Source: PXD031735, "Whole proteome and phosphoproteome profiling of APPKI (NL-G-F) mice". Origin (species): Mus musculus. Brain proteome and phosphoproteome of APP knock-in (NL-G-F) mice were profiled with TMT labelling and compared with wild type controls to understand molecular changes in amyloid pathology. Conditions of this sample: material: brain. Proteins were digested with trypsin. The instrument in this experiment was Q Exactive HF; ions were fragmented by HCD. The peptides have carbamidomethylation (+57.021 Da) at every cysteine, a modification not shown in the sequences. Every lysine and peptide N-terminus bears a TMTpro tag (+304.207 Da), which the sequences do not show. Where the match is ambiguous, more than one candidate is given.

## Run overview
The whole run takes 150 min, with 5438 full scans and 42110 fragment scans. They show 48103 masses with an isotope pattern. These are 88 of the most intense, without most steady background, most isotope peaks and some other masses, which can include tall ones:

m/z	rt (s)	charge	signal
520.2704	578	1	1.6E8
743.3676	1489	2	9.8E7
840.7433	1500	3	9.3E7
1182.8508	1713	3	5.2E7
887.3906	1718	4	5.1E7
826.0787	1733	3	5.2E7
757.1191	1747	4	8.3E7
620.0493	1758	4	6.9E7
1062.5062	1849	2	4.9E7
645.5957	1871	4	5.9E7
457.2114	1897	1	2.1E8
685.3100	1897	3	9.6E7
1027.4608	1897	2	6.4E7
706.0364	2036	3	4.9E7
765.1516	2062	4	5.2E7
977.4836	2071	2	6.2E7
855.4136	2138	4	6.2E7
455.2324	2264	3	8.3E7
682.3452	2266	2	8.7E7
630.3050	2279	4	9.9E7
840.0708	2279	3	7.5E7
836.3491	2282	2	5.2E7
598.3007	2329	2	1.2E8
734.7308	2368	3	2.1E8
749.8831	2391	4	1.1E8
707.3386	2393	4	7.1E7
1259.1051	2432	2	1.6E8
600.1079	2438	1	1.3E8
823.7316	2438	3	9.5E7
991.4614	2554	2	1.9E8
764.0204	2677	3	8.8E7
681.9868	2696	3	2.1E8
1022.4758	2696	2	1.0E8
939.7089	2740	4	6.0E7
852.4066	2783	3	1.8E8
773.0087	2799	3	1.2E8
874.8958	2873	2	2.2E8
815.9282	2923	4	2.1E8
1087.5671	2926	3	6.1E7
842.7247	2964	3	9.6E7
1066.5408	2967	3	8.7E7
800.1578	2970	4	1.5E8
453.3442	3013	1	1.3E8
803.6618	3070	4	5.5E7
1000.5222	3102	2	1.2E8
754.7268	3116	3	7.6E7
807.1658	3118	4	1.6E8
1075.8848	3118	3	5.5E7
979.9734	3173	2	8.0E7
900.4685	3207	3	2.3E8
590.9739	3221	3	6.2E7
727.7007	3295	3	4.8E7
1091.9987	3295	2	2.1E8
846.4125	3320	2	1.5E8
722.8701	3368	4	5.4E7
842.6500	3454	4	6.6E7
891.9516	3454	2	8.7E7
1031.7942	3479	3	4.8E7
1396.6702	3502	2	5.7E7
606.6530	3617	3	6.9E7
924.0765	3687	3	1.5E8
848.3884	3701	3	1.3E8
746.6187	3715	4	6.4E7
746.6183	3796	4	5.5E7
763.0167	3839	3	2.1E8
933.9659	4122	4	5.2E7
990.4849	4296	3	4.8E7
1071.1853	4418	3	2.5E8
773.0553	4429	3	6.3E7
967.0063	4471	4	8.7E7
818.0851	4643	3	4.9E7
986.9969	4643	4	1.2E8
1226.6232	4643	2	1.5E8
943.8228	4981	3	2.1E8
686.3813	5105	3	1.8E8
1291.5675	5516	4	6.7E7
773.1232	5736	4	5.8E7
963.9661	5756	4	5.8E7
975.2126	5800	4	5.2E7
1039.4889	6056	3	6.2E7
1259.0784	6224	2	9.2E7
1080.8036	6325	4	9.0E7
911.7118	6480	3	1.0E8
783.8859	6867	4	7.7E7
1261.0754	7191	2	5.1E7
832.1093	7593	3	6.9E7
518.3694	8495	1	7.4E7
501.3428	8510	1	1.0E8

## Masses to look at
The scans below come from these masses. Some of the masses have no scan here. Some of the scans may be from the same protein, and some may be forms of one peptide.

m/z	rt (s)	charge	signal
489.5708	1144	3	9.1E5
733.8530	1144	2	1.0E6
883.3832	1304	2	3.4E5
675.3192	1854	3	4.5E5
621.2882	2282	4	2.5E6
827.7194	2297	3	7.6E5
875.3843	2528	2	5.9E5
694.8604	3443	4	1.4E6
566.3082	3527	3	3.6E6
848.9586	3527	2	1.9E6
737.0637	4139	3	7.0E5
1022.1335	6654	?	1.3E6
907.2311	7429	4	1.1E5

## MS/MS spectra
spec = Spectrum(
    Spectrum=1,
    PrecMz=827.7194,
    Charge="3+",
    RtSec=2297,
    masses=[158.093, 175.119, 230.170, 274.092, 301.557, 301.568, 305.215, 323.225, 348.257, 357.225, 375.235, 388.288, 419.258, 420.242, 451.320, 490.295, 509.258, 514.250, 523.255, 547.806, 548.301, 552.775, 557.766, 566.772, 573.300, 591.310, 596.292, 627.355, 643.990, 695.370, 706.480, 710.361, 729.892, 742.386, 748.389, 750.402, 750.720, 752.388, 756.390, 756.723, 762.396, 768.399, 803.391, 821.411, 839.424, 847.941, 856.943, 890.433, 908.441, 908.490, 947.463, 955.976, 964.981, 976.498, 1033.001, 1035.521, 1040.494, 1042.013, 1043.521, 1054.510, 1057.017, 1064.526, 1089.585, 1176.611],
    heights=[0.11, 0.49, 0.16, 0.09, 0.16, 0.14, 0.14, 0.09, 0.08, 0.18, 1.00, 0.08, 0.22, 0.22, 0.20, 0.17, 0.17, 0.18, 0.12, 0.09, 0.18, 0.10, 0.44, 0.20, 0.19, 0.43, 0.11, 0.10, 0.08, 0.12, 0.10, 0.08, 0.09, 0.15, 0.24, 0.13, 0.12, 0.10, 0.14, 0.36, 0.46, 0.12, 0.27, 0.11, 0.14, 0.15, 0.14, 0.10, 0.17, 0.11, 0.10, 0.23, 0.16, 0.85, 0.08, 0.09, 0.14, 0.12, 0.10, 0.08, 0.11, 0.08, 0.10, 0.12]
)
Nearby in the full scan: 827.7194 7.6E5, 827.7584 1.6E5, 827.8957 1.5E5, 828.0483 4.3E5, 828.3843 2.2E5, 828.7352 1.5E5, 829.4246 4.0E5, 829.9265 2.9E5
Proposed sequence: NAHS(+79.97)RLES(+79.97)YRPDTDLSR
Reliability: 70%
Other candidates: NAHS(+79.97)RLESYRPDTDLS(+79.97)R (confidence 15%); none of these (confidence 15%)
Matched peaks for the leading candidate:
375.235  y3
175.119  y1
591.310  y5
803.391  y7
419.258  b1
573.300  y5-H2O
357.225  y3-H2O
490.295  b2
305.215  cleaved tag
158.093  y1-NH3
596.292  y10-H3PO4 2+
552.775  y9-H2O 2+
627.355  b3
547.806  b7-H3PO4 2+

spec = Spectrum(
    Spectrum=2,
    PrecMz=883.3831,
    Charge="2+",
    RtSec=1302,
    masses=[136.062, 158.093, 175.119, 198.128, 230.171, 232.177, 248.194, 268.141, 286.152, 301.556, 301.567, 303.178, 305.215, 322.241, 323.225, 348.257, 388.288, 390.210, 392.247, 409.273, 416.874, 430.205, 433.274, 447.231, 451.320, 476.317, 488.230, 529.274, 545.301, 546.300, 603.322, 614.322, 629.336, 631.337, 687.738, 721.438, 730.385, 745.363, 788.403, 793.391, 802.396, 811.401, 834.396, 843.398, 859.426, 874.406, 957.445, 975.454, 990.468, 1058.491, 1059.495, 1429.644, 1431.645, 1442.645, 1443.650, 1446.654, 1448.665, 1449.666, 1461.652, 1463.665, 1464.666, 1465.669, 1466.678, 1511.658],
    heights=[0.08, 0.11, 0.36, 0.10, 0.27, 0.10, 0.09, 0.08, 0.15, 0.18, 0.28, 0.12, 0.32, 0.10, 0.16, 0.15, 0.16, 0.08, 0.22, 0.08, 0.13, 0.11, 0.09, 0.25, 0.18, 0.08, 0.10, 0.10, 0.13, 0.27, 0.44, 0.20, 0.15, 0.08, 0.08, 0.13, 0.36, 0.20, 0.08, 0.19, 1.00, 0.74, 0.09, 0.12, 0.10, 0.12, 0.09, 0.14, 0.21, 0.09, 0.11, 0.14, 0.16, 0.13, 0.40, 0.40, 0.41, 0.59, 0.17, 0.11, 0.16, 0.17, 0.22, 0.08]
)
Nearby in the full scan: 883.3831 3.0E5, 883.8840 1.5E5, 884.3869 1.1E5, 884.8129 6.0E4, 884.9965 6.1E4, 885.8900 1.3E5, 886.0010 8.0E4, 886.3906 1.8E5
Proposed sequence: SH(+15.99)S(+79.97)METM(+15.99)VGSQR
Reliability: 40%
Other candidates: SHS(+79.97)M(+15.99)ETM(+15.99)VGSQR (confidence 40%); SHSM(+15.99)ET(+79.97)M(+15.99)VGSQR (confidence 15%)
Matched peaks for the leading candidate:
730.385  y7-CH4SO
175.119  y1
305.215  cleaved tag
546.300  y5
447.231  y4
392.247  b1
990.468  y9-CH4SO
614.322  b3-H3PO4
745.363  b4-H3PO4
286.152  y2-NH3
629.336  y6-CH4SO
975.454  b6-H3PO4
545.301  b2
303.178  y2
874.406  b5-H3PO4
158.093  y1-NH3
430.205  y4-NH3
859.426  y8-CH4SO
488.230  b6-H3PO4 2+
529.274  y5-NH3
834.396  p-H3PO4 2+
390.210  y3

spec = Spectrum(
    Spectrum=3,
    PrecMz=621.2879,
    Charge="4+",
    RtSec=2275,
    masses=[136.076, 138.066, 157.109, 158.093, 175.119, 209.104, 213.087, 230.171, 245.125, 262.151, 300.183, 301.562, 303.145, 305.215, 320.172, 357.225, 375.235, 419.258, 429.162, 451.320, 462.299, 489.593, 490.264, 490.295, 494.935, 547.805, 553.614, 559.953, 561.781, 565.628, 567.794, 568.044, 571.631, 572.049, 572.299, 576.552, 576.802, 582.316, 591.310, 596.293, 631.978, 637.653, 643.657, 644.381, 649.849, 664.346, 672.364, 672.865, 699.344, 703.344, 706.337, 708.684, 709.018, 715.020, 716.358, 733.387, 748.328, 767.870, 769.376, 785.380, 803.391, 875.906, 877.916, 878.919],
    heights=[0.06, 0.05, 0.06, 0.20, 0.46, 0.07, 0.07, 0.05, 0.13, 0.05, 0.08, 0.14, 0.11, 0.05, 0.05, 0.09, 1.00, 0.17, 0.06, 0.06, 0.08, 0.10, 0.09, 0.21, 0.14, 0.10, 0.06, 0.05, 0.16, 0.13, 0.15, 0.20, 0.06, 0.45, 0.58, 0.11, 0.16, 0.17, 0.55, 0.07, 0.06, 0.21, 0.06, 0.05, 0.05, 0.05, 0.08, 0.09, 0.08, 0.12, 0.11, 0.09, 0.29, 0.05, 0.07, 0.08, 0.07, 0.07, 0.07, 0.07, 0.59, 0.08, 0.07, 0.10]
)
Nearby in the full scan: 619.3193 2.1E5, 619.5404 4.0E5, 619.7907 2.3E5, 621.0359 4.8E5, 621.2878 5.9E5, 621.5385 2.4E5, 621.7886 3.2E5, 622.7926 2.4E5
Proposed sequence: NAHS(+79.97)RLES(+79.97)YRPDTDLSR selected as M+1
Reliability: 98%
Other candidates: none
Matched peaks:
375.235  y3
803.391  y7
591.310  y5
175.119  y1
490.295  b2
158.093  y1-NH3
419.258  b1
561.781  y9 2+
245.125  y2-NH3
706.337  y6
547.805  b7-H3PO4 2+
357.225  y3-H2O
490.264  y4
462.299  a2
209.104  internal-AH
213.087  internal-PD
785.380  y7-H2O
596.293  y10-H3PO4 2+
429.162  internal-PDTD
136.076  immonium Y
157.109  y1-H2O
305.215  cleaved tag
262.151  y2
320.172  internal-YR

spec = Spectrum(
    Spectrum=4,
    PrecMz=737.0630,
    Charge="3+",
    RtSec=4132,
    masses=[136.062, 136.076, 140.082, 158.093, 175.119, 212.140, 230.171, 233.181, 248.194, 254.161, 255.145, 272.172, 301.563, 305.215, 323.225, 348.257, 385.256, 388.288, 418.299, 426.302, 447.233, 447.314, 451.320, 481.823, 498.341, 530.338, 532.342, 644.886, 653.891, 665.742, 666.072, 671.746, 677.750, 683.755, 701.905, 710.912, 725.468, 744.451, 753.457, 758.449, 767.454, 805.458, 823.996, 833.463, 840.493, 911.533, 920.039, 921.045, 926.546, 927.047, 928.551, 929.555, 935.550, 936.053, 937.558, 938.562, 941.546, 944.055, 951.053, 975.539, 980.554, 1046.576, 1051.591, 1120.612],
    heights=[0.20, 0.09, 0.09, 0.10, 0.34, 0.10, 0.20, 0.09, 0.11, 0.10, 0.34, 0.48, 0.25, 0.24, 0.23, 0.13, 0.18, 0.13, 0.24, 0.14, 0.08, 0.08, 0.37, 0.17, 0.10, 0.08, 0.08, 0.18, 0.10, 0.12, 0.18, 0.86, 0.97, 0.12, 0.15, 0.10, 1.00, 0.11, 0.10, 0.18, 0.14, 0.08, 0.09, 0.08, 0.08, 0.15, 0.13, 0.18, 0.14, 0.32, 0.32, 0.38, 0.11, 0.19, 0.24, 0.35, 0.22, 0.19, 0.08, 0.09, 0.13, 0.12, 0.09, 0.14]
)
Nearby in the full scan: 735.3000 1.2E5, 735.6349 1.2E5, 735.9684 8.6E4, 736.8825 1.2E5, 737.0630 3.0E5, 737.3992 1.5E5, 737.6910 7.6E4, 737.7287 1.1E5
Proposed sequence: KRS(+79.97)AS(+79.97)ADNLILPR
Reliability: 99%
Other candidates: none
Matched peaks:
725.468  y6
272.172  y2
175.119  y1
255.145  y2-NH3
305.215  cleaved tag
385.256  y3
481.823  b3-H3PO4 2+
911.533  y8
980.554  y9-H3PO4
158.093  y1-NH3
254.161  y2-H2O
498.341  y4
1051.591  y10-H3PO4
840.493  y7
447.314  b2 2+

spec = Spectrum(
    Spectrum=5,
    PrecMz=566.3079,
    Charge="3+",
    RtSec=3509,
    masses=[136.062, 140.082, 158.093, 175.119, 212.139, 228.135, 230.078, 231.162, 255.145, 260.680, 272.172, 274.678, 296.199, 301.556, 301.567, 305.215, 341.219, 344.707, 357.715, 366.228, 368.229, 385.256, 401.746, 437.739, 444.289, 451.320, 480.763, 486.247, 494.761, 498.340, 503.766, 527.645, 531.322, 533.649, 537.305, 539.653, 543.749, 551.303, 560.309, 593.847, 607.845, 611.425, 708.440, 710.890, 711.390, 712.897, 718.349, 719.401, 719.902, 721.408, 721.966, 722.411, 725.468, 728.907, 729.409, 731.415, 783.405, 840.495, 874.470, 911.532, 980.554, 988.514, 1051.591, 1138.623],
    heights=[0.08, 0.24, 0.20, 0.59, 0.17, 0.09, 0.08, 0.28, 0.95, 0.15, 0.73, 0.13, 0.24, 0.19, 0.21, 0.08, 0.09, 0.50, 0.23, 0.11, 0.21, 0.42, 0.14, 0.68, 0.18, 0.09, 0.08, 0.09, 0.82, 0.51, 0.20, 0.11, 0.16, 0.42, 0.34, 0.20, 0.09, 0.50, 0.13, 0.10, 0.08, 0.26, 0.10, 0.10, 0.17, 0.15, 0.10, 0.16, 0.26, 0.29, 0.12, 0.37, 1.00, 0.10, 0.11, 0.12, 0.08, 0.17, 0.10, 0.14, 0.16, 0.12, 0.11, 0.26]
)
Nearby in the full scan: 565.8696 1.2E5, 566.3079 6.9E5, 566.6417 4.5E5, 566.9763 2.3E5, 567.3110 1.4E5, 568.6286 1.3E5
Relative to scan 4, the neutral mass is about 512.27 Da lighter. The peaks in common include scan 4's y1, y2, y3, y4, y6, y7 and y8.
Proposed sequence: RSAS(+79.97)ADNLILPR
Reliability: 99%
Other candidates: none
Matched peaks:
725.468  y6
255.145  y2-NH3
494.761  b7-H3PO4 2+
272.172  y2
437.739  b6-H3PO4 2+
175.119  y1
498.340  y4
344.707  b4-H3PO4 2+
551.303  b8-H3PO4 2+
385.256  y3
533.649  p-H3PO4 3+
231.162  b1 2+
611.425  y5
1138.623  y11-H3PO4
368.229  y3-NH3
158.093  y1-NH3
840.495  y7
980.554  y9-H3PO4
531.322  b2-NH3
911.532  y8
274.678  b2 2+
560.309  p-H2O 3+
988.514  b7-H3PO4
1051.591  y10-H3PO4
708.440  y6-NH3
874.470  b6-H3PO4
543.749  b7 2+
341.219  internal-NLI
228.135  internal-NL
607.845  b9-H3PO4 2+
230.078  internal-DN
305.215  cleaved tag

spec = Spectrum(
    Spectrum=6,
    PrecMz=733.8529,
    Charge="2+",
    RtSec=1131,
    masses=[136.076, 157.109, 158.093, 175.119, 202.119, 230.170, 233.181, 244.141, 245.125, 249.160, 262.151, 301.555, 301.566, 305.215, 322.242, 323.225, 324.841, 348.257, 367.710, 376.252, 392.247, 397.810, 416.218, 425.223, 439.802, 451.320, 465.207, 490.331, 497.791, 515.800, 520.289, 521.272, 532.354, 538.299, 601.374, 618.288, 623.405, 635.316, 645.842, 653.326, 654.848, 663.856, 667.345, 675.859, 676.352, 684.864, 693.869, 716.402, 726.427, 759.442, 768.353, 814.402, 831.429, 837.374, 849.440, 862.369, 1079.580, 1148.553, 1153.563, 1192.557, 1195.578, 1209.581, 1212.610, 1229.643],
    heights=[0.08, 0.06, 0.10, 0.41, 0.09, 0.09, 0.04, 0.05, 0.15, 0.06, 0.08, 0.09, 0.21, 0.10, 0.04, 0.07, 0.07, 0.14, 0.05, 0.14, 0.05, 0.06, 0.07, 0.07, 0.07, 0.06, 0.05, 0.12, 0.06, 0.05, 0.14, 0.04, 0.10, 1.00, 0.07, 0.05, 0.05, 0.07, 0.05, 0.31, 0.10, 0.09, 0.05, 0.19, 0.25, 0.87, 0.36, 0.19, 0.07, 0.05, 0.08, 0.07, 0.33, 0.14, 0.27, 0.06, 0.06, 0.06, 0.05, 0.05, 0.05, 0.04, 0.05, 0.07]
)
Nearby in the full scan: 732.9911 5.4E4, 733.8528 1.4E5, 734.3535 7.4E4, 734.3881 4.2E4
Proposed sequence: ARS(+79.97)DDYLSR
Reliability: 99%
Other candidates: none
Matched peaks:
538.299  y4
684.864  p-H3PO4 2+
175.119  y1
831.429  b5-H3PO4
653.326  y5
716.402  b4-H3PO4
245.125  y2-NH3
520.289  y4-H2O
348.257  a1
837.374  y7-H3PO4
376.252  b1
158.093  y1-NH3
532.354  b2
305.215  cleaved tag
262.151  y2
768.353  y6
136.076  immonium Y
416.218  b5-H3PO4 2+
635.316  y5-H2O
601.374  b3-H3PO4
157.109  y1-H2O
465.207  b5 2+
244.141  y2-H2O
521.272  y4-NH3

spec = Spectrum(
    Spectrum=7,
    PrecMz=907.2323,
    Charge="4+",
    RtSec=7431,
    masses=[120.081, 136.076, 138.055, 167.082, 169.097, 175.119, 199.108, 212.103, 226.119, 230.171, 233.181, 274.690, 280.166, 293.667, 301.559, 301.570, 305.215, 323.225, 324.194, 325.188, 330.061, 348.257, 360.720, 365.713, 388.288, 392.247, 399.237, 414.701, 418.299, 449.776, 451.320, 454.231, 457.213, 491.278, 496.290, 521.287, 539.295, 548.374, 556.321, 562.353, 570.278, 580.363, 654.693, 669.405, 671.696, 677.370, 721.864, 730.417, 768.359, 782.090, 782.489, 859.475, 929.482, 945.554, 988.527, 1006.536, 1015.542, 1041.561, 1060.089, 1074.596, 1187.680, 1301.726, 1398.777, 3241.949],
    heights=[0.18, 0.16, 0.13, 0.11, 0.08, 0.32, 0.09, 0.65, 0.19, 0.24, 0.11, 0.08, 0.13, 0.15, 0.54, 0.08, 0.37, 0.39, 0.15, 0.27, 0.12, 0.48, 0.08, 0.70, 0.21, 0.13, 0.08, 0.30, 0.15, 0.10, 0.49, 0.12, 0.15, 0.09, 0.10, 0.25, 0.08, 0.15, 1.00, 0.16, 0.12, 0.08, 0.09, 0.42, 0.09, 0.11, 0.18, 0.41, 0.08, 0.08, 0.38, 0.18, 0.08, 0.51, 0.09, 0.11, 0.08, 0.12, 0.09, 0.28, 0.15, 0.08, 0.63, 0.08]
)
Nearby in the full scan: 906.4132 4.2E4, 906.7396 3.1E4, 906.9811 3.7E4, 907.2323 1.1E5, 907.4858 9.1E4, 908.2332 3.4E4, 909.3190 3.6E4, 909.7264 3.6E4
Proposed sequence: GERT(+79.97)PVDDKEPQSVPNIEYLLPNIGR selected as M+1
Reliability: 99%
Other candidates: none
Matched peaks:
556.321  y5
365.713  b4-H3PO4 2+
212.103  internal-PN
1398.777  y12
945.554  y8
669.405  y6
730.417  b4-H3PO4
782.489  y7
305.215  cleaved tag
175.119  y1
414.701  b4 2+
1074.596  y9
325.188  internal-PNI
521.287  b7-H3PO4 2+
226.119  internal-PQ
859.475  b10-H3PO4 2+
562.353  internal-KE
136.076  immonium Y
1187.680  y10
324.194  b3 2+
570.278  b7 2+
1041.561  b7-H3PO4
454.231  internal-PNIE
988.527  internal-PVDDKE
491.278  b2
539.295  y5-NH3
1015.542  b13-H3PO4 2+
1301.726  y11

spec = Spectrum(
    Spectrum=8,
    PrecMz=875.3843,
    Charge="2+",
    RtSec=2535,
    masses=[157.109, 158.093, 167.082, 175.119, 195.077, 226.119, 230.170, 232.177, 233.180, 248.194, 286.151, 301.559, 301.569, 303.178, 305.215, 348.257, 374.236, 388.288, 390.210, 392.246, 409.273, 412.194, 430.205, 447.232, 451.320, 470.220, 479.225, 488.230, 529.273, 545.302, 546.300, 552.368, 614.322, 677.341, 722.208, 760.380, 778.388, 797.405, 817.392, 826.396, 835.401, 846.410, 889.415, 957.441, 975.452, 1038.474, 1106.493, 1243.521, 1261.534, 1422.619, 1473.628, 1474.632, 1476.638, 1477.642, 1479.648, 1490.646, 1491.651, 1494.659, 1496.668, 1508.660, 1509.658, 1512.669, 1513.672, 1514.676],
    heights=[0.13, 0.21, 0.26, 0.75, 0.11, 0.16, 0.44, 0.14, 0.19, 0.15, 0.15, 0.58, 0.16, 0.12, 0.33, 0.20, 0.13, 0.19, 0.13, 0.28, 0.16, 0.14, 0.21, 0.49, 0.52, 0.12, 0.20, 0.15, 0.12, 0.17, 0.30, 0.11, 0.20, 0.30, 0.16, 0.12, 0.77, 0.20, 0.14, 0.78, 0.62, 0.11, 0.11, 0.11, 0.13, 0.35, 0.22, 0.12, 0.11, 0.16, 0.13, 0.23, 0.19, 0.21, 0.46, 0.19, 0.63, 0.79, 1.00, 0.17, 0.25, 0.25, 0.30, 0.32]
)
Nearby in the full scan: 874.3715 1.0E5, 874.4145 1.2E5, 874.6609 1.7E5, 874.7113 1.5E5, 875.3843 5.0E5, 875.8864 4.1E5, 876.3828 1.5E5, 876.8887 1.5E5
Proposed sequence: SH(+15.99)S(+79.97)METMVGSQR
Reliability: 80%
Other candidates: SHS(+79.97)M(+15.99)ETMVGSQR (confidence 10%); SHSM(+15.99)ET(+79.97)MVGSQR (confidence 10%)
Matched peaks for the leading candidate:
826.396  p-H3PO4 2+
778.388  y7
175.119  y1
447.232  y4
1038.474  y9
305.215  cleaved tag
546.300  y5
677.341  y6
392.246  b1
1106.493  b7-H3PO4
430.205  y4-NH3
158.093  y1-NH3
614.322  b3-H3PO4
545.302  b2
488.230  b6-H3PO4 2+
286.151  y2-NH3
975.452  b6-H3PO4
157.109  y1-H2O
390.210  y3
529.273  y5-NH3
760.380  y7-H2O
303.178  y2
889.415  y8-H2O

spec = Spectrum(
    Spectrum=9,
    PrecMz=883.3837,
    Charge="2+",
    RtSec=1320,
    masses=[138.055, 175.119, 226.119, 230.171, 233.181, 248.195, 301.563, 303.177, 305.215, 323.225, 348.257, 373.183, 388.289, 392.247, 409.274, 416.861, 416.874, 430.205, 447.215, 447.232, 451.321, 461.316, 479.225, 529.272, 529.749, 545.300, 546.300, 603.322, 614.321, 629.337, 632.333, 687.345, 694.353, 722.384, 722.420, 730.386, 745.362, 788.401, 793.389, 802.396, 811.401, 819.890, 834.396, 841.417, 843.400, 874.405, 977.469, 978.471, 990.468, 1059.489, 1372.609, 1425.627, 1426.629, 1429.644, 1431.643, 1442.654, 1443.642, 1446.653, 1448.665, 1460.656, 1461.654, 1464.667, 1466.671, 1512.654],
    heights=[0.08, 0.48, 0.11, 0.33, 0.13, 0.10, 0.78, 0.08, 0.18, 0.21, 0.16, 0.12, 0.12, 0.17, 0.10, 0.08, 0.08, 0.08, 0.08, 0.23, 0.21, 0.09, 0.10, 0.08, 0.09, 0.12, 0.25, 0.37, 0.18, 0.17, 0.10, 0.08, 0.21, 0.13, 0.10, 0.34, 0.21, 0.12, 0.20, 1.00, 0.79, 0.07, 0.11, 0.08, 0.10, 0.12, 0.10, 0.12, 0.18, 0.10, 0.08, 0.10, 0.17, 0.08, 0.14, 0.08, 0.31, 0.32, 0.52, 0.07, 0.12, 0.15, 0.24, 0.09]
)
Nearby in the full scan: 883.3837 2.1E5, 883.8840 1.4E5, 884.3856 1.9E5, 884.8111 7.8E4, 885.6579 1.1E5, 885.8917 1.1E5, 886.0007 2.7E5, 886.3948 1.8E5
Proposed sequence: SH(+15.99)S(+79.97)METM(+15.99)VGSQR
Reliability: 35%
Other candidates: SHS(+79.97)M(+15.99)ETM(+15.99)VGSQR (confidence 35%); SHSM(+15.99)ET(+79.97)M(+15.99)VGSQR (confidence 20%)
Matched peaks for the leading candidate:
175.119  y1
730.386  y7-CH4SO
546.300  y5
447.232  y4
745.362  b4-H3PO4
305.215  cleaved tag
990.468  y9-CH4SO
614.321  b3-H3PO4
392.247  b1
629.337  y6-CH4SO
545.300  b2
373.183  y3-NH3
874.405  b5-H3PO4
834.396  p-H3PO4 2+
303.177  y2
529.272  y5-NH3
430.205  y4-NH3

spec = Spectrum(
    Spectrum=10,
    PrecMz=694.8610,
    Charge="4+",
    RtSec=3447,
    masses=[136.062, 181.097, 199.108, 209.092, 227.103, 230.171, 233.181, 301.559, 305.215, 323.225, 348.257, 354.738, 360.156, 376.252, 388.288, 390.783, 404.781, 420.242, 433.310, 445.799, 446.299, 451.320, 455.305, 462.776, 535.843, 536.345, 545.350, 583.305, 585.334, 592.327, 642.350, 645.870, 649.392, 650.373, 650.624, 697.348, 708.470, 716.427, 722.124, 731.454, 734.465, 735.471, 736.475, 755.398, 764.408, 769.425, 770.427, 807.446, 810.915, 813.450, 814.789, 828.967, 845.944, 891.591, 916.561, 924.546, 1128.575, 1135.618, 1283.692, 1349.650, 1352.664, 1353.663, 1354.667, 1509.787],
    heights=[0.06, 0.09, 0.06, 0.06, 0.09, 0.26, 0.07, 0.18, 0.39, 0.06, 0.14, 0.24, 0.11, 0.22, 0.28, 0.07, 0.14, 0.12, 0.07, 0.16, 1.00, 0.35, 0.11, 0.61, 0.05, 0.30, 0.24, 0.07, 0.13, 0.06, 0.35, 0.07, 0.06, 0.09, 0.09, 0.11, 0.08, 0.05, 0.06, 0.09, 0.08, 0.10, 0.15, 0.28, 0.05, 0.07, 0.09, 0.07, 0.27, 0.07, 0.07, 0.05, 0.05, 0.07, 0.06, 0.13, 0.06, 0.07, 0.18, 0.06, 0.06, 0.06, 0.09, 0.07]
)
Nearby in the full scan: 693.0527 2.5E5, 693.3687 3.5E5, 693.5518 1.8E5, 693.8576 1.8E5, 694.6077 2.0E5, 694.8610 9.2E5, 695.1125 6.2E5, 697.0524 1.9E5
Proposed sequence: AKT(+79.97)PT(+79.97)PEPFDSETRK
Reliability: 99%
Other candidates: none
Matched peaks:
446.299  b3-H3PO4 2+
462.776  y5 2+
305.215  cleaved tag
451.320  y1
642.350  y8 2+
755.398  y10 2+
354.738  y3 2+
376.252  b1
1283.692  y8
348.257  a1
404.781  b2 2+
924.546  y5
585.334  b5-H3PO4 2+
360.156  internal-PFD
227.103  internal-PE
708.470  y3
433.310  y1-H2O
1509.787  y10
891.591  b3-H3PO4
209.092  internal-PE-H2O
199.108  internal-PE-CO

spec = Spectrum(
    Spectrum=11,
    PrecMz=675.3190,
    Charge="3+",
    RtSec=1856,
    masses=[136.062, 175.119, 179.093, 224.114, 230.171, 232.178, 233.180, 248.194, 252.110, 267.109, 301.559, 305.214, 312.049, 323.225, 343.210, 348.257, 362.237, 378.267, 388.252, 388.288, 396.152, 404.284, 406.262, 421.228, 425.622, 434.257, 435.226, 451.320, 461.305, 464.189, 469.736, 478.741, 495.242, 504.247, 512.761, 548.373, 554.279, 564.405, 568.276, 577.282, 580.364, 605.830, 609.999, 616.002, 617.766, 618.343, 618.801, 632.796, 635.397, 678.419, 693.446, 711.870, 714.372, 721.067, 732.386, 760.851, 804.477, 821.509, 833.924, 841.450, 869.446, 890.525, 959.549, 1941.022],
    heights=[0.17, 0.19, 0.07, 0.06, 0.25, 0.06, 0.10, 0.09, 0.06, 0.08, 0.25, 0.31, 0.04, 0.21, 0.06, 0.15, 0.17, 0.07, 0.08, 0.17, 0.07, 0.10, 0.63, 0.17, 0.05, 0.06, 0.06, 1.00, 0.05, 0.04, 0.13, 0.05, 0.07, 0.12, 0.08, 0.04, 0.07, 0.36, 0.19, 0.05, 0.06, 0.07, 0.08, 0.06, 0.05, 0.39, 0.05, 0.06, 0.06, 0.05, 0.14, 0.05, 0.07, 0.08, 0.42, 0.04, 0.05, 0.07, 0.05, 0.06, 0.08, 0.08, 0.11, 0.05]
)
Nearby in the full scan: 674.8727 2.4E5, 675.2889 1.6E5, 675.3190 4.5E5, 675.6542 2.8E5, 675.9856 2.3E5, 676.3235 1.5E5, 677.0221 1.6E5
Proposed sequence: TPDGGHS(+79.97)S(+79.97)QEIK
Reliability: 99%
Other candidates: none
Matched peaks:
451.320  y1
406.262  b1
732.386  b5
618.343  b3
564.405  y2
305.214  cleaved tag
693.446  y3
469.736  b7-H3PO4 2+
869.446  b6
890.525  y5-H3PO4
378.267  a1
821.509  y4
714.372  b5-H2O
841.450  a6
252.110  internal-GGH
435.226  b6 2+
804.477  y4-NH3
464.189  internal-PDGGH
760.851  y11-H3PO4 2+

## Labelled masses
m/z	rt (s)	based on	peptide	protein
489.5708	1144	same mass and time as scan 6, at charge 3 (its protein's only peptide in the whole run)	ARS(+79.97)DDYLSR	Arhgap23 (rests on one peptide)
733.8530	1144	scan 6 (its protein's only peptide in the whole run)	ARS(+79.97)DDYLSR	Arhgap23 (rests on one peptide)
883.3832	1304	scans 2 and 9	SH(+15.99)S(+79.97)METM(+15.99)VGSQR (site uncertain)	Rap1gap2
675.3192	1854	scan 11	TPDGGHS(+79.97)S(+79.97)QEIK	Rap1gap2
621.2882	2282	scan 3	NAHS(+79.97)RLES(+79.97)YRPDTDLSR selected as M+1	Ccny
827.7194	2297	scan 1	NAHS(+79.97)RLES(+79.97)YRPDTDLSR (site uncertain)	Ccny
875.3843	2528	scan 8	SH(+15.99)S(+79.97)METMVGSQR (site uncertain)	Rap1gap2
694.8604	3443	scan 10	AKT(+79.97)PT(+79.97)PEPFDSETRK	Nrbp2
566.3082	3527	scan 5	RSAS(+79.97)ADNLILPR	Ccny
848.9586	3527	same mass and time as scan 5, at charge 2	RSAS(+79.97)ADNLILPR	Ccny
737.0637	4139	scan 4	KRS(+79.97)AS(+79.97)ADNLILPR	Ccny
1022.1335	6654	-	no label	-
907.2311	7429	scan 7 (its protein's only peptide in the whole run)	GERT(+79.97)PVDDKEPQSVPNIEYLLPNIGR selected as M+1	Arhgap23 (rests on one peptide)

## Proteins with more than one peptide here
- Scans 1, 3, 4 and 5: 3 peptides of Cyclin-Y (Ccny, Q8BGU5). These scans cover residues 18-34 and 322-334 of its 341 residues.
- Scans 2, 8, 9 and 11: 2 peptides of Rap1 GTPase-activating protein 2 (Rap1gap2, Q5SVL6). These scans cover residues 486-497 and 574-585 of its 712 residues.
- Scans 6 and 7: 2 peptides of Rho GTPase-activating protein 23 (Arhgap23, Q69ZH9). These scans cover residues 349-357 and 1100-1125 of its 1483 residues.